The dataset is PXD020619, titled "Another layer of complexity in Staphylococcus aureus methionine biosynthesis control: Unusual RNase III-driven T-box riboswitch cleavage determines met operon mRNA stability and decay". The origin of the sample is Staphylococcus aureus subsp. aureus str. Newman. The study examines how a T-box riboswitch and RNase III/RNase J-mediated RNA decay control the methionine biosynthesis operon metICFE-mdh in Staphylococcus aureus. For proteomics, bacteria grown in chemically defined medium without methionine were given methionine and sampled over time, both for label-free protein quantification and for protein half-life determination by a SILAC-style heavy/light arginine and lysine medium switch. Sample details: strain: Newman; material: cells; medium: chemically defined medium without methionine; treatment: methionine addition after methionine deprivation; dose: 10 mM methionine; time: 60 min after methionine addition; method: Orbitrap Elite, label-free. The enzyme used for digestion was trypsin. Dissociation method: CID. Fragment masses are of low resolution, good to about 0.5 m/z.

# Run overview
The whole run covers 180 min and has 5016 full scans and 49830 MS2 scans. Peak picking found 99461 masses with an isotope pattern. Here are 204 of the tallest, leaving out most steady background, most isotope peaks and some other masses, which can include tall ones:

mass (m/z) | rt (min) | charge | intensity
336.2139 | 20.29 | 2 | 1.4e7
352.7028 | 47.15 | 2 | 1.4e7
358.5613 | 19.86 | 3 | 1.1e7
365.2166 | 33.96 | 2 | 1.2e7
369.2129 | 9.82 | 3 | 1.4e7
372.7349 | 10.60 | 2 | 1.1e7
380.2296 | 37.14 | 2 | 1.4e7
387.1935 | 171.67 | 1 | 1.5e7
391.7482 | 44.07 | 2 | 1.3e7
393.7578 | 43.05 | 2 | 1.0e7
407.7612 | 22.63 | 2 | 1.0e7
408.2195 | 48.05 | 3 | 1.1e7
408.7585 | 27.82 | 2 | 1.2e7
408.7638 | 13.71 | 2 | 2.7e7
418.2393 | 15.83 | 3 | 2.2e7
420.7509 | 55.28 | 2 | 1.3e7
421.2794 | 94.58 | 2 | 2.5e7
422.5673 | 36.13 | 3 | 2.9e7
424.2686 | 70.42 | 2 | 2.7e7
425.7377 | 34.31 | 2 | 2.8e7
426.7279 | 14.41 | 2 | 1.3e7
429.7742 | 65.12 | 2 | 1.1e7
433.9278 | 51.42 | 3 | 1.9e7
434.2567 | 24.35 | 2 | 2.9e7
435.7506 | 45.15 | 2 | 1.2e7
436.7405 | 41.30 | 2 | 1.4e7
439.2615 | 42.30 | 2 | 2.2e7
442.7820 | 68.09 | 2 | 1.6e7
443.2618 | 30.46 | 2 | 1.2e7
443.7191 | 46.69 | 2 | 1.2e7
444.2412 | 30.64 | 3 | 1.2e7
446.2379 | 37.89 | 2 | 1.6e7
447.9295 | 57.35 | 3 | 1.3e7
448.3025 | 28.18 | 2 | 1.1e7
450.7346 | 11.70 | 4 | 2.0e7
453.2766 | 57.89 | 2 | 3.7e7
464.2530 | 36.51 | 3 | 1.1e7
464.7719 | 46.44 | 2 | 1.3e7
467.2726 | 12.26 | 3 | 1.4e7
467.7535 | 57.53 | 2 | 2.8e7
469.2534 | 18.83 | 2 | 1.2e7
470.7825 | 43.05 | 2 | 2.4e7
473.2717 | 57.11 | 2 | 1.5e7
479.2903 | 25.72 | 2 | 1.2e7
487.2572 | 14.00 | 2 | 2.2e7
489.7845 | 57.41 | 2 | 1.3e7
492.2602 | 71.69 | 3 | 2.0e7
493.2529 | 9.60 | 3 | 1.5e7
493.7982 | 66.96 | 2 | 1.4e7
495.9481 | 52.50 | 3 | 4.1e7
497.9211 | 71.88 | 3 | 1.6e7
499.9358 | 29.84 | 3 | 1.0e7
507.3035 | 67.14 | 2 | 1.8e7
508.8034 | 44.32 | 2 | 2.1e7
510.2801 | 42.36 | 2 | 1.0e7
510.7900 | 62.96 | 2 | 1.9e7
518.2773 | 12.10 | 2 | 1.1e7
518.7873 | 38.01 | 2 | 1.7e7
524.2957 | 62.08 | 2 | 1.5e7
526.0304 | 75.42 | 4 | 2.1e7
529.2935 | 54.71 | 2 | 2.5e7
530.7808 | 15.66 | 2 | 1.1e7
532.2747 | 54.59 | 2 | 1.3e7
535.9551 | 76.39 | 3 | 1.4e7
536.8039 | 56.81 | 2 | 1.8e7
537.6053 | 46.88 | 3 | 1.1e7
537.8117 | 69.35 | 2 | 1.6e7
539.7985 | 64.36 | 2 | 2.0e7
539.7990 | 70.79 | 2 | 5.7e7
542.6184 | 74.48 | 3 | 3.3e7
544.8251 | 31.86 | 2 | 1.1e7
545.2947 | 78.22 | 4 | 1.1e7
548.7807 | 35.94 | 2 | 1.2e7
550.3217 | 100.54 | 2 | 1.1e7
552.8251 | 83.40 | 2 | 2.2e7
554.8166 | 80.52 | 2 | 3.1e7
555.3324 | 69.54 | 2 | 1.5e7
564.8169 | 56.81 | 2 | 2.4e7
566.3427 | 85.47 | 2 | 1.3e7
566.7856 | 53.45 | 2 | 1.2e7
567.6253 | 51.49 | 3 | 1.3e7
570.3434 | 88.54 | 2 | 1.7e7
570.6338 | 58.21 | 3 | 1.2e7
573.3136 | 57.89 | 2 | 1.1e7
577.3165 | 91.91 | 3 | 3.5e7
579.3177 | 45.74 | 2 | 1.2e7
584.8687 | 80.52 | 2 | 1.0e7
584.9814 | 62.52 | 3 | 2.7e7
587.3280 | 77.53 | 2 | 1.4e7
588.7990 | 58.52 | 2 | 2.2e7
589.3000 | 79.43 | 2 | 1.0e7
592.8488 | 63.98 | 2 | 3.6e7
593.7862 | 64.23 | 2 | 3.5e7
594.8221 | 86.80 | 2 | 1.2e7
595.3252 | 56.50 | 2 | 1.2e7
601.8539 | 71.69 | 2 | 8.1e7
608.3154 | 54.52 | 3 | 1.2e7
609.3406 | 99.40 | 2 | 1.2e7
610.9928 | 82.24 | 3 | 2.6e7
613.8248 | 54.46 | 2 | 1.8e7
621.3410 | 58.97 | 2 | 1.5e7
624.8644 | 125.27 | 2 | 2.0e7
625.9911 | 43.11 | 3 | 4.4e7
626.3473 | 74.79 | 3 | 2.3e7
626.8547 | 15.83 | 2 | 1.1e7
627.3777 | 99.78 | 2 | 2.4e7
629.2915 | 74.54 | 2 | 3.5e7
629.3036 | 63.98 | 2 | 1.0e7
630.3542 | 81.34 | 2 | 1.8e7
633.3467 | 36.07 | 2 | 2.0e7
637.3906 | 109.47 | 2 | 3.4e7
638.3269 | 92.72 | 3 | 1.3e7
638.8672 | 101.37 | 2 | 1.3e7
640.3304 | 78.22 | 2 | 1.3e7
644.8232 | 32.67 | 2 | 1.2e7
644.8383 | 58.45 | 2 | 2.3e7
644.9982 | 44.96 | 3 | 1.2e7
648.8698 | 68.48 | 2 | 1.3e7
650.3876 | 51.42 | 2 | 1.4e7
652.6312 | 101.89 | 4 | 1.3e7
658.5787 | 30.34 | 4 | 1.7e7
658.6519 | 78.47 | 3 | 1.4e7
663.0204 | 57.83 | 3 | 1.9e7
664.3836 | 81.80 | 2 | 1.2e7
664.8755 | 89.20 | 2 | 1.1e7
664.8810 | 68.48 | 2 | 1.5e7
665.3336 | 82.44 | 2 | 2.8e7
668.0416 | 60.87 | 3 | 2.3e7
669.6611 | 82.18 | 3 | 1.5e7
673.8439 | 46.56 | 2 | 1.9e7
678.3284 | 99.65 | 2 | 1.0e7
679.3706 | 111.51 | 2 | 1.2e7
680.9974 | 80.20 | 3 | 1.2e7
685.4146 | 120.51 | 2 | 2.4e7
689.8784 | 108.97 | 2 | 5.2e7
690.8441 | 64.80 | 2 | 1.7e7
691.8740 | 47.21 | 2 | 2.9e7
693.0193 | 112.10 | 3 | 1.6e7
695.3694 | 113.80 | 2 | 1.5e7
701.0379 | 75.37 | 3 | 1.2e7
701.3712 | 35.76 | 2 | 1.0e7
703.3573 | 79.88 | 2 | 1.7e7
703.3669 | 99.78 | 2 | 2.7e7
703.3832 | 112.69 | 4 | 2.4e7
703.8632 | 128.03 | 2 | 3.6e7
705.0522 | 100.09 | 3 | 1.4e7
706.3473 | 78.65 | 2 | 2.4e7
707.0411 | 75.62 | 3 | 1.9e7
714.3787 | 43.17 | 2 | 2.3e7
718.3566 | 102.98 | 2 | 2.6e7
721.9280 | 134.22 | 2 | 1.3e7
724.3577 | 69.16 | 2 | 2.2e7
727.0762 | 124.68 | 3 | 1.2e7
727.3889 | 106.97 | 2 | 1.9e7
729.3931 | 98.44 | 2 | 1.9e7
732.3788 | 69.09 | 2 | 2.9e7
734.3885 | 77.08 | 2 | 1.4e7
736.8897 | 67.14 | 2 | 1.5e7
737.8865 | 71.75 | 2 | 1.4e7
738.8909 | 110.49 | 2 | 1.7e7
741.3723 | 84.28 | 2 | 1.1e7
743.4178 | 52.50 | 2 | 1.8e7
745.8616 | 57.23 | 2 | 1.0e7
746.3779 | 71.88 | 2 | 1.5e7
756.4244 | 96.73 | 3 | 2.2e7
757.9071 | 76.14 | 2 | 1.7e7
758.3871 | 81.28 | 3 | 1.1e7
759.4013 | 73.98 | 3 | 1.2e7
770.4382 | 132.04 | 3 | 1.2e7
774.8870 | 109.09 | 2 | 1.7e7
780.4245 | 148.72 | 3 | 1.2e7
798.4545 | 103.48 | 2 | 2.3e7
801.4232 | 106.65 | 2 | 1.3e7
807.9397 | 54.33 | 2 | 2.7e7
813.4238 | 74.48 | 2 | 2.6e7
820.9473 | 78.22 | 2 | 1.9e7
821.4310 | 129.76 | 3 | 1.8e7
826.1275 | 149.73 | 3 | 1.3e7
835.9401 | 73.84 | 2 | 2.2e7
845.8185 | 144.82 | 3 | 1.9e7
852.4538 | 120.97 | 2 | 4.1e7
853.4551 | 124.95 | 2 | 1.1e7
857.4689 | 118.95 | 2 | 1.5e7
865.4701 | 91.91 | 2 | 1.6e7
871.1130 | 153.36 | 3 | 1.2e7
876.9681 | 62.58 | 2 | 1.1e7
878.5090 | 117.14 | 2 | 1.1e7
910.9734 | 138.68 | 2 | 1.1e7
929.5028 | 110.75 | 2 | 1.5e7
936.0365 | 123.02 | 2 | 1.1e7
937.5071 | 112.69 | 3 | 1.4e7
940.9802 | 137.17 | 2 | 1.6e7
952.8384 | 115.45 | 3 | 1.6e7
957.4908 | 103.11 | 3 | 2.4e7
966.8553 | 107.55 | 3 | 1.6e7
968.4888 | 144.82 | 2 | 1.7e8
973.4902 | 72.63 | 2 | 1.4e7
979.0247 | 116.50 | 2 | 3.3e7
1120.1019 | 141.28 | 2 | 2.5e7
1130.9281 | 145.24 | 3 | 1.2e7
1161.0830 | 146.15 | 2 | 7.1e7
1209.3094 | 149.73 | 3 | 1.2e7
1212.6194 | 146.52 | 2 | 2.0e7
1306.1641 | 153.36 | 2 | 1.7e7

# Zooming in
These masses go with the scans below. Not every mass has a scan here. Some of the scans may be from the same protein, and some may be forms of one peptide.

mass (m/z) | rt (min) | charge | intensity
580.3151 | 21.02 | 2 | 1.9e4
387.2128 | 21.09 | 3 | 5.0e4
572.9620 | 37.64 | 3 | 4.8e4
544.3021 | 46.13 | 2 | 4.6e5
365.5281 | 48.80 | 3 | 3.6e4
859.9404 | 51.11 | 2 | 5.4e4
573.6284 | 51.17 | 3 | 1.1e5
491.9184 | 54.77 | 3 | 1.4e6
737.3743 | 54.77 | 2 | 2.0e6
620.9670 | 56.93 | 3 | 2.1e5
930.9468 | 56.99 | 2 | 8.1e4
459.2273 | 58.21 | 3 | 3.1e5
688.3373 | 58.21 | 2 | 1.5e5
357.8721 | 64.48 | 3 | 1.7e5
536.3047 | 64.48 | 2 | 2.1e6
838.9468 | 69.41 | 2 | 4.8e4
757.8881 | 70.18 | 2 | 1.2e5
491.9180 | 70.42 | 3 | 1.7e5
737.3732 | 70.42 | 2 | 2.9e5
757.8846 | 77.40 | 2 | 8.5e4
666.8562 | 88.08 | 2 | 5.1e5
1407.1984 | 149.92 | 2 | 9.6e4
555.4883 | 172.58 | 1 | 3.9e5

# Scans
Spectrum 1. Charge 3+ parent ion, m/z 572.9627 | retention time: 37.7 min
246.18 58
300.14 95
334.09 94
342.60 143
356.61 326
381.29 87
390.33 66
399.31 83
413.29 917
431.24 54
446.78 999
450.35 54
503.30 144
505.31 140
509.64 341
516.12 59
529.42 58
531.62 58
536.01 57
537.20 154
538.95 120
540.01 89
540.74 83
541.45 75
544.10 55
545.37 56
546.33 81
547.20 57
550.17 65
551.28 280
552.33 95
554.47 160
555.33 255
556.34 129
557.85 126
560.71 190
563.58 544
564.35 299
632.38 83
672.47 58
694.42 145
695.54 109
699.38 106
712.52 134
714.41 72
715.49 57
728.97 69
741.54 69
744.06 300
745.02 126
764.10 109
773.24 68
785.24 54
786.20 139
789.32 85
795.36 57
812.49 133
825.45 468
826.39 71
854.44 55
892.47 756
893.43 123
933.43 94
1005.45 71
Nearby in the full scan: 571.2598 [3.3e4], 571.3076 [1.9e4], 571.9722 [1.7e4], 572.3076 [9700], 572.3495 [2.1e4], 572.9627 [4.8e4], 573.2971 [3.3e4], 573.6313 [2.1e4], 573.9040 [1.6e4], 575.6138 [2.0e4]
Marked peaks: y7++ at 446.78 | b7++ at 413.29 | y7 at 892.47 | b7 at 825.45 | b6++ at 356.61 | b6-H2O at 694.42 | y8++ at 503.30 | b13++ at 786.20 | b6 or b12-H2O++ at 712.52 | y7 13C at 893.43 | b5++ at 300.14 | b3 at 381.29 | y5 at 632.38 | b7 13C at 826.39 | y8 at 1005.45 | y6 at 795.36
Ranked matches: {"SRHM[+15.9949]ALLPYVKEEQ": "very high"}
Protein: Small ribosomal subunit protein bS18 (rpsR, A6QE49)

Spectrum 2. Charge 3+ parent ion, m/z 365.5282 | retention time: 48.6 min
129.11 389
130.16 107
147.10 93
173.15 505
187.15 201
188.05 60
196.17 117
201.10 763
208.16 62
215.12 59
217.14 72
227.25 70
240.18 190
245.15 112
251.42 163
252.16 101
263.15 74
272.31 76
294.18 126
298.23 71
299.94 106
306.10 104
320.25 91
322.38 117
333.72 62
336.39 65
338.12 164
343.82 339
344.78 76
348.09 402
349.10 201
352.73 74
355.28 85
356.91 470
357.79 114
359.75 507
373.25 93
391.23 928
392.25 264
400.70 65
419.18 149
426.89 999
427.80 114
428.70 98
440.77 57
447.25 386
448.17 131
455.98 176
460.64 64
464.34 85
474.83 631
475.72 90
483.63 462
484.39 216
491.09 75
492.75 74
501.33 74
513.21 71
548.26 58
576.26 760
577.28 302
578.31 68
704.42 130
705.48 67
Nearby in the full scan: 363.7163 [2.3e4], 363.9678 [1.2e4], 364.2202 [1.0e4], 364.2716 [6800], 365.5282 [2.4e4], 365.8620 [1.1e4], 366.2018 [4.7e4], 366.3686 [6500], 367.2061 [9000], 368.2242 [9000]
Marked peaks: no assignments
Ranked matches: unassigned

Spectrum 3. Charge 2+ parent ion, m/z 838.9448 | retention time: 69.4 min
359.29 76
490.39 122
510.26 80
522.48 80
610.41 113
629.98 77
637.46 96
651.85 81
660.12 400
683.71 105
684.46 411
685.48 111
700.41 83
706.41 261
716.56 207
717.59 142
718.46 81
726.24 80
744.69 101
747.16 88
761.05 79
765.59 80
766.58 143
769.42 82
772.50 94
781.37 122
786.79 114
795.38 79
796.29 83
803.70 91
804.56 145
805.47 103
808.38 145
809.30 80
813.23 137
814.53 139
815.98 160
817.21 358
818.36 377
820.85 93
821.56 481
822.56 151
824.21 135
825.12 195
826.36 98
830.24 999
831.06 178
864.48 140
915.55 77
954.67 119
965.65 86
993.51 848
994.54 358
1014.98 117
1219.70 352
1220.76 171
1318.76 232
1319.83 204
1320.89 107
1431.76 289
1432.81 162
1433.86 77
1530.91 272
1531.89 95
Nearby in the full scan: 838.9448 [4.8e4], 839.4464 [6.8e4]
Marked peaks: parent-H2O++ at 830.24 | b9 at 993.51 | y6 at 684.46 | b12++ at 660.12 | b9 13C at 994.54 | b11 at 1219.70 | b13 at 1431.76 | b14 at 1530.91 | b12 at 1318.76 | b12 13C at 1319.83 | b11 13C at 1220.76 | b13 13C at 1432.81 | b8 at 864.48 | y6 13C at 685.48 | b14 13C at 1531.89 | b7-NH3 at 700.41 | y7-H2O at 795.38 | y3 at 359.29
Ranked matches: {"TSRGESVFEPEVLVK": "very high"}
Protein: Response regulator protein VraR (vraR, Q7A2Q1)

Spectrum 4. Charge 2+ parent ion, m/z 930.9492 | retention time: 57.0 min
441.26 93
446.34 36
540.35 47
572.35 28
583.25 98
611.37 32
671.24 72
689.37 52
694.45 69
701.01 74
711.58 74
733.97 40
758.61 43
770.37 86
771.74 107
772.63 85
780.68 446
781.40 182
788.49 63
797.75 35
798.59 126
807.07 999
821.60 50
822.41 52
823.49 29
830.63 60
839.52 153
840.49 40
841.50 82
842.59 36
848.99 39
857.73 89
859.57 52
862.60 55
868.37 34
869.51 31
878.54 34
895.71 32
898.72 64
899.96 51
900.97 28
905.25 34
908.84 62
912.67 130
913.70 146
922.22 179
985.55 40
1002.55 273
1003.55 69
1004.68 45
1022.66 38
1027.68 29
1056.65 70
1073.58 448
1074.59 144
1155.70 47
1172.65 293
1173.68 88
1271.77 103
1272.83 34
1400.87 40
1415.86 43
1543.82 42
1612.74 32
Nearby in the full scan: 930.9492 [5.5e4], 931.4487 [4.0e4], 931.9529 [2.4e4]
Marked peaks: y14++ at 807.07 | y9 at 1073.58 | y10 at 1172.65 | y8 at 1002.55 | parent-H2O++ at 922.22 | y7 at 839.52 | y9 13C at 1074.59 | y11 at 1271.77 | y5 at 583.25 | y15++ at 857.73 | y10 13C at 1173.68 | b7-H2O at 770.37 | b8-H2O at 841.50 | y12++ at 701.01 | y8 13C at 1003.55 | y6-NH3 at 694.45 | b7 at 788.49 | b6 at 689.37 | y7-NH3 at 822.41 | b8 at 859.57 | y10-NH3 at 1155.70 | b12 at 1415.86 | y13++ at 758.61 | b13 at 1543.82 | y8-NH3 at 985.55 | y7 13C at 840.49 | y12 at 1400.87 | b9 at 1022.66 | b8-H2O 13C at 842.59 | y4 at 446.34 | y11 13C at 1272.83 | y14 at 1612.74 | y7-NH3 13C at 823.49 | b5-H2O at 572.35
Ranked matches: {"FTPDEVVAYQQHQGNK": "very high"}
Protein: Uncharacterized protein (NWMN_0011, A0A0H3KD65)

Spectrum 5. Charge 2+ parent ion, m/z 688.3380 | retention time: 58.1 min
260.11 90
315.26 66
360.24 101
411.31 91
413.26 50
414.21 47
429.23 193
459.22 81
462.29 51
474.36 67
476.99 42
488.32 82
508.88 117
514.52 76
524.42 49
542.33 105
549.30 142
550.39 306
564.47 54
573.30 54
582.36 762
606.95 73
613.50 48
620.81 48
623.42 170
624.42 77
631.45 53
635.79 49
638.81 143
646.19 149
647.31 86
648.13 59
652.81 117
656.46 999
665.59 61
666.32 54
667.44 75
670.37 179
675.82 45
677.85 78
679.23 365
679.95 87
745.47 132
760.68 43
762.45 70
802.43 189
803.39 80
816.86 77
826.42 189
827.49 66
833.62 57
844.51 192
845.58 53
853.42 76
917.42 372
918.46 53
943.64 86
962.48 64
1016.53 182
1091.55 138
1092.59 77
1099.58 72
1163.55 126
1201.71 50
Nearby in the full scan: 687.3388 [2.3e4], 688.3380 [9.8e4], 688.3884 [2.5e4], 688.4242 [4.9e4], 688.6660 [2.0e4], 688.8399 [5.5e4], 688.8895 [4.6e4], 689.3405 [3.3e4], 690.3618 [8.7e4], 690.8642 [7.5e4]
Marked peaks: y9++ at 582.36 | y7 at 917.42 | parent-H2O++ at 679.23 | y4 at 550.39 | b7 at 826.42 | y6 at 802.43 | y8 at 1016.53 | y5-NH3 at 670.37 | y10++ at 638.81 | y9 at 1163.55 | y8++ at 508.88 | b3 at 360.24 | y7++ or b4 at 459.22 | y6 13C at 803.39 | b7 13C at 827.49 | y7 13C at 918.46 | b10 at 1201.71
Ranked matches: {"VLFVDDHEM[+15.9949]VR": "very high"}
Protein: Response regulator protein VraR (vraR, Q7A2Q1)

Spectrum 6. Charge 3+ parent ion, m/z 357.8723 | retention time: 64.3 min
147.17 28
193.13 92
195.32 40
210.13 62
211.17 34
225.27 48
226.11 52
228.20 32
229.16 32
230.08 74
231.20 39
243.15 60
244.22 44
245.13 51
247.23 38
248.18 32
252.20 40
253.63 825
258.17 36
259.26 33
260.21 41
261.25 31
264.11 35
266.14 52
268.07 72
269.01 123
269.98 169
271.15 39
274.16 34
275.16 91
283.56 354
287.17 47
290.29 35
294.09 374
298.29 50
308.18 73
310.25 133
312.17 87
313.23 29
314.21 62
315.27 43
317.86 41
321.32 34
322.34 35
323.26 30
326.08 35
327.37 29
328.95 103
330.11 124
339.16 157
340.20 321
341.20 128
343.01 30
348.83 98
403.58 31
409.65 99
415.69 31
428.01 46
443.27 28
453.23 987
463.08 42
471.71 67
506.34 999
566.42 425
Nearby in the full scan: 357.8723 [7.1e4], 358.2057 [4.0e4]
Marked peaks: y4 at 506.34 | b4 at 453.23 | y4++ at 253.63 | b5 at 566.42 | b5++ at 283.56 | b3 at 340.20 | y5++ at 310.25 | b2 at 269.01 | a3 at 312.17 | y1 at 147.17
Ranked matches: {"HMALLPYVK": "very high"}
Protein: Small ribosomal subunit protein bS18 (rpsR, A6QE49)

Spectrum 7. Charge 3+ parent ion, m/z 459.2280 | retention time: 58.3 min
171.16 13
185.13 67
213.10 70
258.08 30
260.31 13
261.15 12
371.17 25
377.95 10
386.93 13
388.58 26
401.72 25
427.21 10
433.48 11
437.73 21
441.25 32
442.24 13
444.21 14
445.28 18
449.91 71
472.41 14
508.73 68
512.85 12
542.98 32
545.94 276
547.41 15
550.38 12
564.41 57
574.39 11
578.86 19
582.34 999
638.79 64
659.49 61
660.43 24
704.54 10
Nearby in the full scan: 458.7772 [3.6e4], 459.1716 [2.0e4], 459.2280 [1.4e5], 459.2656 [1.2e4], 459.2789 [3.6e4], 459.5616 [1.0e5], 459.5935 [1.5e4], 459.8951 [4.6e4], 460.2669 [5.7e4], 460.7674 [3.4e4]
Same neutral mass as scan 5, in a different charge state and at about the same time. Recurring here: that scan's y8++, y9++ and y10++.
Marked peaks: y9++ at 582.34 | b2 at 213.10 | y8++ at 508.73 | a2 at 185.13 | y10++ at 638.79 | b4-H2O at 441.25 | y6++ at 401.72 | b4-H2O 13C at 442.24
Ranked matches: {"VLFVDDHEM[+15.9949]VR": "very high"}
Protein: Response regulator protein VraR (vraR, Q7A2Q1)

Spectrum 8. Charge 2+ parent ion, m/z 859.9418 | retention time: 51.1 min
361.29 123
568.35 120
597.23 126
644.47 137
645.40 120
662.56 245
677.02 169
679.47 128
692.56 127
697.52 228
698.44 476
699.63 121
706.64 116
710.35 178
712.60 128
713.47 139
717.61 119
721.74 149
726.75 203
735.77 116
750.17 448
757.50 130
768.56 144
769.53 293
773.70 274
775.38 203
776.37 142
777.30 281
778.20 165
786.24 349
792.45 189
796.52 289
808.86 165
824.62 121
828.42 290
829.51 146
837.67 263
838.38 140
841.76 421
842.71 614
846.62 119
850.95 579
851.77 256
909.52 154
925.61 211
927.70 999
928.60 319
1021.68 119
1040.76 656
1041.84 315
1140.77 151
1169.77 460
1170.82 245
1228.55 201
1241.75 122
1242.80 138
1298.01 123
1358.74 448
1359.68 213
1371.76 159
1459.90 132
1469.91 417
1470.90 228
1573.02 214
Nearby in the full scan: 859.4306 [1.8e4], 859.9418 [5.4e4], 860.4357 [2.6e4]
Marked peaks: y9 at 927.70 | y10 at 1040.76 | parent-H2O++ at 850.95 | y6 at 698.44 | y11 at 1169.77 | y14++ at 750.17 | b13 at 1358.74 | y9 13C at 928.60 | y10 13C at 1041.84 | y7 at 769.53 | y11 13C at 1170.82 | b15 at 1573.02 | b13 13C at 1359.68 | b7-NH3 at 775.38 | b12-NH3 at 1228.55 | b7 at 792.45 | y9-H2O at 909.52 | b14 at 1459.90 | b6 at 679.47 | y12 at 1298.01 | y3 at 361.29 | y6 13C at 699.63 | b10 at 1021.68 | y13++ at 706.64
Ranked matches: {"GYSNQEIASASHITIK": "very high"}
Protein: Response regulator protein VraR (vraR, Q7A2Q1)

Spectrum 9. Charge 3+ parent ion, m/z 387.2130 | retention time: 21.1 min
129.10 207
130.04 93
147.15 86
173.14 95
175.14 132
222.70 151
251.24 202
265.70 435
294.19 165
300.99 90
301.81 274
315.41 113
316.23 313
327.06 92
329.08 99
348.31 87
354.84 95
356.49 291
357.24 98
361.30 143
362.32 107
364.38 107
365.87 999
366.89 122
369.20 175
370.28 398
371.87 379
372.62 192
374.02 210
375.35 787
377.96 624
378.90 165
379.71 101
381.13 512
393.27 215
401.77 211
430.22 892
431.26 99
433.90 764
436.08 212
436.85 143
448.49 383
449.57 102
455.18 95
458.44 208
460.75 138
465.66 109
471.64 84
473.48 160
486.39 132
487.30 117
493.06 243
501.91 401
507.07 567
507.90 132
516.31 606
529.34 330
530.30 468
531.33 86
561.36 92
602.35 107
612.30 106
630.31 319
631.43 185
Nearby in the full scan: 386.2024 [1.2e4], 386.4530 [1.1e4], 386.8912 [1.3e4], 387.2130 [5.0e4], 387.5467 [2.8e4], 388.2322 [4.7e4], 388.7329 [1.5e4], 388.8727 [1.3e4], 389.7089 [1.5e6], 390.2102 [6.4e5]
Marked peaks: y6++ at 365.87 | b4 at 430.22 | b8++ at 433.90 | parent-H2O+++ at 381.13 | y4 at 530.30 | b5 at 529.34 | b6 at 630.31 | y3 at 393.27 | y1-H2O at 129.10 | y2 at 294.19 | b4 13C at 431.26 | y4 13C at 531.33 | y1 at 147.15
Ranked matches: {"GRTDVTHVFK": "very high"}
Protein: Uncharacterized protein (NWMN_0011, A0A0H3KD65)

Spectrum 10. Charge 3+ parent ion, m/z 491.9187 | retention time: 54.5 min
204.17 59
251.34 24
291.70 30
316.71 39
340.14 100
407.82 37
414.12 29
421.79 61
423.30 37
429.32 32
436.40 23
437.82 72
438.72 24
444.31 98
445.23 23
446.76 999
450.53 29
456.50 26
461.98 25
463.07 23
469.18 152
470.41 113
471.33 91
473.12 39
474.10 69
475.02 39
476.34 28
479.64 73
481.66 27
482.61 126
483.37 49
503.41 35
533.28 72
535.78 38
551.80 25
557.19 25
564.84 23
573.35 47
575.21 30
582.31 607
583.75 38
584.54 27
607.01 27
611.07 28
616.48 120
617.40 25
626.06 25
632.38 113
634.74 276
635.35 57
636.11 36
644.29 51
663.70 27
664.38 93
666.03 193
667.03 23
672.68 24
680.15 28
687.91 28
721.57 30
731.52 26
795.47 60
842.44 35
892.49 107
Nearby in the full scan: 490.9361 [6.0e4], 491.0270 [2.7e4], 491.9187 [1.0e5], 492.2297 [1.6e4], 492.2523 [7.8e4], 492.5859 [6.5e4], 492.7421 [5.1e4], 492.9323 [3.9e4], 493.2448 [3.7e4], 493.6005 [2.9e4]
Compared with scan 1, the neutral mass is about 243.13 Da lighter. The peaks in common include scan 1's y5, y6, y7, y7++ and y8++. Moved by the same mass, divided by the ion's charge: that scan's b7 to 582.31 (b5 here), b13++ to 664.38 (b11++ here).
Marked peaks: y7++ at 446.76 | b5 at 582.31 | b4 at 469.18 | y5 at 632.38 | y7 at 892.49 | b6++ at 340.14 | b11++ at 664.38 | y4 at 533.28 | b7++ at 421.79 | y6 at 795.47 | y8++ at 503.41 | b7 at 842.44
Ranked matches: {"HM[+15.9949]ALLPYVKEEQ": "very high"}
Protein: Small ribosomal subunit protein bS18 (rpsR, A6QE49)

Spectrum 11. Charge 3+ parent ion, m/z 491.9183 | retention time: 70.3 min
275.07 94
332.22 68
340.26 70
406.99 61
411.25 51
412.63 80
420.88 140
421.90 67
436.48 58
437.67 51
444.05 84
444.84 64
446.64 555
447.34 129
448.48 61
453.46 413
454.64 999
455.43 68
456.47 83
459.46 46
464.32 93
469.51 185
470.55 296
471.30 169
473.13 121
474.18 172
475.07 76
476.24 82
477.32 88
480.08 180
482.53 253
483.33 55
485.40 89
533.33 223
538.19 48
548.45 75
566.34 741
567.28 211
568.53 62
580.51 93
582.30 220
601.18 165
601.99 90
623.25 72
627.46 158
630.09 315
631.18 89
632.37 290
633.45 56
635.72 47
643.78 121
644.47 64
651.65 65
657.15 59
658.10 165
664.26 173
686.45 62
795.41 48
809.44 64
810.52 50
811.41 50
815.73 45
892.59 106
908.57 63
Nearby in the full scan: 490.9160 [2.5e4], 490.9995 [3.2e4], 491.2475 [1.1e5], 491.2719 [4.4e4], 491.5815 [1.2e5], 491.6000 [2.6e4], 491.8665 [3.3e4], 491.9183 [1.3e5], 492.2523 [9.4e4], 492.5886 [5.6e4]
Same precursor as scan 10, but 16 min later. Shared peaks include scan 10's b5, b6++, b11++, y4, y5, y6, y7 and y7++.
Marked peaks: y7++ at 446.64 | y5 at 632.37 | y4 at 533.33 | b5 at 582.30 | b11++ at 664.26 | y7 at 892.59 | b6++ at 340.26 | y5 13C at 633.45 | y6 at 795.41
Ranked matches: {"HM[+15.9949]ALLPYVKEEQ": "very high"}
Protein: Small ribosomal subunit protein bS18 (rpsR, A6QE49)

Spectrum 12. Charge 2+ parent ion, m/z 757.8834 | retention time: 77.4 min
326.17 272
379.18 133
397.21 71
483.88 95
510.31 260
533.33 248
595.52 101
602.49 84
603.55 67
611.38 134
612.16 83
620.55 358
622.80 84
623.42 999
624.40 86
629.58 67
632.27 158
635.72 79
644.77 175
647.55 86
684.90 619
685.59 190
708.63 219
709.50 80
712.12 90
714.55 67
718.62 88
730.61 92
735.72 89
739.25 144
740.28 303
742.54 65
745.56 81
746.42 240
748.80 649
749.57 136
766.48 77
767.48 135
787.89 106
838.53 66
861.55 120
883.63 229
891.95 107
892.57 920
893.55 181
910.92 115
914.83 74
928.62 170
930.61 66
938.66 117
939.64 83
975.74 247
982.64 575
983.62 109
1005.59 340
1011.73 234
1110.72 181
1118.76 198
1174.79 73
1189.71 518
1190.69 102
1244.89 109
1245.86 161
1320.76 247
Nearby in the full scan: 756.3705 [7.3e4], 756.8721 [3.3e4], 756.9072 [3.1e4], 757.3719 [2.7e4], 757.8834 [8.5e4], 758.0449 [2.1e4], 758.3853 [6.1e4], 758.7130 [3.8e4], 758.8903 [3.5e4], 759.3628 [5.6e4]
Against scan 10, the neutral mass is about 41.02 Da heavier. The peaks in common include scan 10's y4, y5 and y7. Moved by the same mass, divided by the ion's charge: scan 10's b4 to 510.31, b5 to 623.42, b7 to 883.63, b11++ to 684.90.
Marked peaks: b5 at 623.42 | y7 at 892.57 | parent-H2O++ at 748.80 | b11++ at 684.90 | b8 at 982.64 | y10 at 1189.71 | b10++ at 620.55 | y8 at 1005.59 | b2 at 326.17 | b4 at 510.31 | y4 at 533.33 | y11 at 1320.76 | b7 at 883.63 | y9 at 1118.76 | b9 at 1110.72 | y7 13C at 893.55 | y5 at 632.27 | b3-H2O at 379.18 | b8 13C at 983.62 | y10 13C at 1190.69 | y10++ or a5 at 595.52 | b5 13C at 624.40 | b3 at 397.21
Ranked matches: {"[+57.0215]-HMALLPYVKEEQ": "low", "H[+57.0215]MALLPYVKEEQ": "very low"}
Protein: Small ribosomal subunit protein bS18 (rpsR, A6QE49)

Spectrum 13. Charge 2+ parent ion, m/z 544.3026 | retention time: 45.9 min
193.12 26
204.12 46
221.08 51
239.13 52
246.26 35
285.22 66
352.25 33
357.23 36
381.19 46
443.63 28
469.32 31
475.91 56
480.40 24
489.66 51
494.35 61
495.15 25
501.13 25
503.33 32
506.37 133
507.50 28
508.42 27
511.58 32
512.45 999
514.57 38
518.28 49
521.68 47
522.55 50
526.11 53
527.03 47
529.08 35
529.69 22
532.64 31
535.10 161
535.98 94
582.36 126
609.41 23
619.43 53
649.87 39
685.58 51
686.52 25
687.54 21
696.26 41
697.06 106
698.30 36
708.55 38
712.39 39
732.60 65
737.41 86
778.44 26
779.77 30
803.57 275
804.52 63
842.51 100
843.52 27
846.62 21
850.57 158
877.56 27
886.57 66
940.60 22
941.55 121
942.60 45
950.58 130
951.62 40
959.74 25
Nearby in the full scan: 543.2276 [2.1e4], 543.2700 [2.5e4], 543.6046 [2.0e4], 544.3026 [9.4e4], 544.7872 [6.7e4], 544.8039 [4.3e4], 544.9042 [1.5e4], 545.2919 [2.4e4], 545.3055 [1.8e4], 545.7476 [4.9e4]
Against scan 6, the neutral mass is about 16.00 Da heavier. The peaks in common include that scan's y4. Shifted by that mass: scan 6's b2 to 285.22, b4 to 469.32, b5 to 582.36.
Marked peaks: y7 at 803.57 | y4 at 506.37 | y8 at 950.58 | b5 at 582.36 | b8 at 941.55 | b7 at 842.51 | b2 at 285.22 | y6 at 732.60 | y7 13C at 804.52 | y5 at 619.43 | b8 13C at 942.60 | y8 13C at 951.62 | y2 at 246.26 | b4 at 469.32 | y4 13C at 507.50 | b7 13C at 843.52
Ranked matches: {"HM[+15.9949]ALLPYVK": "very high"}
Protein: Small ribosomal subunit protein bS18 (rpsR, A6QE49)

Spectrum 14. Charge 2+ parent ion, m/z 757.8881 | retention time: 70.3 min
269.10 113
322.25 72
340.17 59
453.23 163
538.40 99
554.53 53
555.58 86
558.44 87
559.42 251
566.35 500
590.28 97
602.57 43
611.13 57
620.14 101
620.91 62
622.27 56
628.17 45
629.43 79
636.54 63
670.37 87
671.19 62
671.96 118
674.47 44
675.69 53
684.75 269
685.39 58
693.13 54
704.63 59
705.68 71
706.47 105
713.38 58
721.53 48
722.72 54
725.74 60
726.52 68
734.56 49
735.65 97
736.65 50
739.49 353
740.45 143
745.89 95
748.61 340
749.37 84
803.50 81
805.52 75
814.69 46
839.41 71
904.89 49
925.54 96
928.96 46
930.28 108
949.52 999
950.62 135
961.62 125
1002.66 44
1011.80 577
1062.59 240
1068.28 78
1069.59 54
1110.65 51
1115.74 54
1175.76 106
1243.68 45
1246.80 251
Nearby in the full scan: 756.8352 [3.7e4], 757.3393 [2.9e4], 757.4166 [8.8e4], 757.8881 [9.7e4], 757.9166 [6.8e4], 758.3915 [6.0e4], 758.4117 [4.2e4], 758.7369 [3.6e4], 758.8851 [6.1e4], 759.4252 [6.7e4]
Compared with scan 6, the neutral mass is about 443.17 Da heavier. Recurring here: that scan's b2, b3, b4 and b5. Moved by the same mass: that scan's y1 to 590.28 (y4 here), y4 to 949.52 (y7 here).
Marked peaks: y7 at 949.52 | b5 at 566.35 | parent-H2O++ at 748.61 | y10 at 1246.80 | y8 at 1062.59 | b4 at 453.23 | y7 13C at 950.62 | b2 at 269.10 | y9 at 1175.76 | a5 at 538.40 | y4 at 590.28 | b8 at 925.54 | b3-H2O at 322.25 | b3 at 340.17 | b9 at 1110.65
Ranked matches: {"HMALLPYVK[+57.0215]EEQ": "moderate"}
Protein: Small ribosomal subunit protein bS18 (rpsR, A6QE49), if the peptide is right

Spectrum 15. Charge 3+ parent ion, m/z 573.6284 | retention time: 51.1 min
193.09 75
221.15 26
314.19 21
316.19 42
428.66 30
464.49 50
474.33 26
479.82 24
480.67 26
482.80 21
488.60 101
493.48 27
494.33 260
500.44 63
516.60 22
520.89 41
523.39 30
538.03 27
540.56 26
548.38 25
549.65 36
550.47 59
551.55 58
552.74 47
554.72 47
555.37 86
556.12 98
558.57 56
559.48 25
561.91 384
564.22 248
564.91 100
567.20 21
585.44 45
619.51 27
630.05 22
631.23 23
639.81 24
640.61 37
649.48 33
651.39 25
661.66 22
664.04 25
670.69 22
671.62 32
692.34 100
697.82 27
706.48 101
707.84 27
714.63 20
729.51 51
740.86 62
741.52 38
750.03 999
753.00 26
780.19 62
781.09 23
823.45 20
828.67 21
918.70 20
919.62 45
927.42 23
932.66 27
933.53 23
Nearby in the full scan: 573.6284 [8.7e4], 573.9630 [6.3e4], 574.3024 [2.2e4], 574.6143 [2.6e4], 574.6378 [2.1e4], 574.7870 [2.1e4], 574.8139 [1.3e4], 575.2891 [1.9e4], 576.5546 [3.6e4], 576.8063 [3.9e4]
Same neutral mass as scan 8, at another charge and at about the same time. The peaks in common include that scan's y9, y13++ and y14++.
Marked peaks: y14++ at 750.03 | y14-H2O+++ at 494.33 | y13++ at 706.48 | a2 at 193.09 | y11++ at 585.44 | y10++ at 520.89 | y12++ at 649.48 | y4 at 474.33 | b2 at 221.15 | y9 at 927.42
Ranked matches: {"GYSNQEIASASHITIK": "very high"}
Protein: Response regulator protein VraR (vraR, Q7A2Q1)

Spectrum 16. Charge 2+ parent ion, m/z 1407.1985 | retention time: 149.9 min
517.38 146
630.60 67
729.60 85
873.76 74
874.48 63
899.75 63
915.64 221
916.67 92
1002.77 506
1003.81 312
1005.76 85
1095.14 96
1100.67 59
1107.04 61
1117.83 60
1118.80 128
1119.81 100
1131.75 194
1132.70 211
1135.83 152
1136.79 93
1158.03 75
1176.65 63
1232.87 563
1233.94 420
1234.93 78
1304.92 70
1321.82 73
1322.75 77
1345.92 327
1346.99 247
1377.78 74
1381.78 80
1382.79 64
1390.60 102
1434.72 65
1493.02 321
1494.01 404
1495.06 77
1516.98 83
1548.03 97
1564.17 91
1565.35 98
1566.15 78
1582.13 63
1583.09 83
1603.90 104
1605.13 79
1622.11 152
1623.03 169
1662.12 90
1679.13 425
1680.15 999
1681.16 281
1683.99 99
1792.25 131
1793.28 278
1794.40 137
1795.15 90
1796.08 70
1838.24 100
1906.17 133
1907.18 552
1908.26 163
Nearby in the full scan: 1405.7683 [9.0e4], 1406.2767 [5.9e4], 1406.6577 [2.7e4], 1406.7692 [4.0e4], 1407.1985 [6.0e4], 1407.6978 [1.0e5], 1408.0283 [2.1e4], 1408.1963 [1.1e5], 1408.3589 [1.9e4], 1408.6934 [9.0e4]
Marked peaks: y11 at 1232.87 | y9 at 1002.77 | y15 at 1679.13 | y11 13C at 1233.94 | y12 at 1345.92 | y13 at 1493.02 | y9 13C at 1003.81 | y12 13C at 1346.99 | y8 at 915.64 | y10 at 1131.75 | y14 13C at 1623.03 | y14 at 1622.11 | b10 at 1135.83 | y4 at 517.38 | y17 at 1906.17 | y16 at 1792.25 | b10-NH3 at 1118.80 | b10-NH3 13C at 1119.81 | b10 13C at 1136.79 | y8 13C at 916.67 | b16-NH3 at 1795.15 | y15-NH3 at 1662.12 | b9-NH3 at 1005.76 | y6 at 729.60 | b12 at 1321.82 | b12-NH3 at 1304.92 | b16-NH3 13C at 1796.08 | y5 at 630.60 | b14 at 1582.13 | b10-H2O at 1117.83
Ranked matches: {"TNYTVDTLNLGEFITESGEVIDNLR": "very high"}
Protein: Uncharacterized protein (NWMN_0011, A0A0H3KD65)

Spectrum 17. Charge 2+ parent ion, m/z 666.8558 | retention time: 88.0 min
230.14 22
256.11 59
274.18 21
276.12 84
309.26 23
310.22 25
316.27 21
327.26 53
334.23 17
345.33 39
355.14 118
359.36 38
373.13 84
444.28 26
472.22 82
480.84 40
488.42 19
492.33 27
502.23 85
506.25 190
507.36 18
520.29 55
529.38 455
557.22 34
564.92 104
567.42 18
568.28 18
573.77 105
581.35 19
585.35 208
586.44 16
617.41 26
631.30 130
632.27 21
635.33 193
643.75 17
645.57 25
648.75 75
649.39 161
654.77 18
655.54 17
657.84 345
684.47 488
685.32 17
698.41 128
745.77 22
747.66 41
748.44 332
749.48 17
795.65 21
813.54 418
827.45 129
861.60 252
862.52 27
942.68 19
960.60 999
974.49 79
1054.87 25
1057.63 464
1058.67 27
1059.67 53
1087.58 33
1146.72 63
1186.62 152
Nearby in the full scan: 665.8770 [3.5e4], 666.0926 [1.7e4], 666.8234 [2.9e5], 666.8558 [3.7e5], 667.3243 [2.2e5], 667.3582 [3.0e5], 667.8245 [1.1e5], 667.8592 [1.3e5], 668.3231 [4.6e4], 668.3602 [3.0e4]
Relative to scan 3, this peptide measures about 344.18 Da lighter. The peaks in common include scan 3's y3 and y6. Shifted by that mass: scan 3's b8 to 520.29 (b5 here), b9 to 649.39 (b6 here), b12 to 974.49 (b9 here), b13 to 1087.58 (b10 here), b14 to 1186.62 (b11 here).
Marked peaks: y8 at 960.60 | y6 at 684.47 | y7 at 813.54 | parent-H2O++ at 657.84 | b6 at 649.39 | b11 at 1186.62 | b6-H2O at 631.30 | b4-H2O at 355.14 | y10++ at 573.77 | y10-H2O++ at 564.92 | b5-H2O at 502.23 | b4 at 373.13 | b9 at 974.49 | y10 at 1146.72 | b3-H2O at 256.11 | b5 at 520.29 | y9 at 1059.67 | y8++ at 480.84 | a4 at 345.33 | y3 at 359.36 | b10 at 1087.58 | a5 at 492.33 | b6-H2O 13C at 632.27 | y7-H2O at 795.65 | b3 at 274.18 | y6 13C at 685.32
Ranked matches: {"GESVFEPEVLVK": "very high"}
Protein: Response regulator protein VraR (vraR, Q7A2Q1)

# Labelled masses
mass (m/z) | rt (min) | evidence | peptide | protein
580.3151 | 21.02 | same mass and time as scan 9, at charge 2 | GRTDVTHVFK | Uncharacterized protein (A0A0H3KD65)
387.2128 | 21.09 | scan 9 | GRTDVTHVFK | Uncharacterized protein (A0A0H3KD65)
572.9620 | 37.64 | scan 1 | SRHM[+15.9949]ALLPYVKEEQ | rpsR
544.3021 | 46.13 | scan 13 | HM[+15.9949]ALLPYVK | rpsR
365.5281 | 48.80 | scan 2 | unlabelled | -
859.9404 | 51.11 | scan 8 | GYSNQEIASASHITIK | vraR
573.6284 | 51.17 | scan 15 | GYSNQEIASASHITIK | vraR
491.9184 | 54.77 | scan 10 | HM[+15.9949]ALLPYVKEEQ | rpsR
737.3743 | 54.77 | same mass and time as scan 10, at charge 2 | HM[+15.9949]ALLPYVKEEQ | rpsR
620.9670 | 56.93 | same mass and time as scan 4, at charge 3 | FTPDEVVAYQQHQGNK | Uncharacterized protein (A0A0H3KD65)
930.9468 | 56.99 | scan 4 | FTPDEVVAYQQHQGNK | Uncharacterized protein (A0A0H3KD65)
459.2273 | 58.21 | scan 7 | VLFVDDHEM[+15.9949]VR | vraR
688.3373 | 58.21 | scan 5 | VLFVDDHEM[+15.9949]VR | vraR
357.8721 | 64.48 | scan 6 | HMALLPYVK | rpsR
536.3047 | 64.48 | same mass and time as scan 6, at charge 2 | HMALLPYVK | rpsR
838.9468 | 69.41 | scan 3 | TSRGESVFEPEVLVK | vraR
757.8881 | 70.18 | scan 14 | HMALLPYVK[+57.0215]EEQ (uncertain) | rpsR, if the peptide is right
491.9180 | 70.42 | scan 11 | HM[+15.9949]ALLPYVKEEQ | rpsR
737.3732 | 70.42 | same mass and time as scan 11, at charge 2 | HM[+15.9949]ALLPYVKEEQ | rpsR
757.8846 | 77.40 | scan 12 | [+57.0215]-HMALLPYVKEEQ (site uncertain) | rpsR
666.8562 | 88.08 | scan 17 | GESVFEPEVLVK | vraR
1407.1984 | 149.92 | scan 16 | TNYTVDTLNLGEFITESGEVIDNLR | Uncharacterized protein (A0A0H3KD65)
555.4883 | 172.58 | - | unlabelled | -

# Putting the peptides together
- Scans 1, 6, 10, 11, 12 and 13: 3 peptides of Small ribosomal subunit protein bS18 (rpsR, A6QE49). These scans cover residues 67-80 of its 80 residues. Scan 14 may belong here too.
- Scans 3, 5, 7, 8, 15 and 17: 4 peptides of Response regulator protein VraR (vraR, Q7A2Q1). These scans cover residues 5-15, 119-133 and 162-177 of its 209 residues.
- Scans 4, 9 and 16: 3 peptides of Uncharacterized protein (NWMN_0011, A0A0H3KD65). These scans cover residues 2-26, 204-219 and 244-253 of its 322 residues.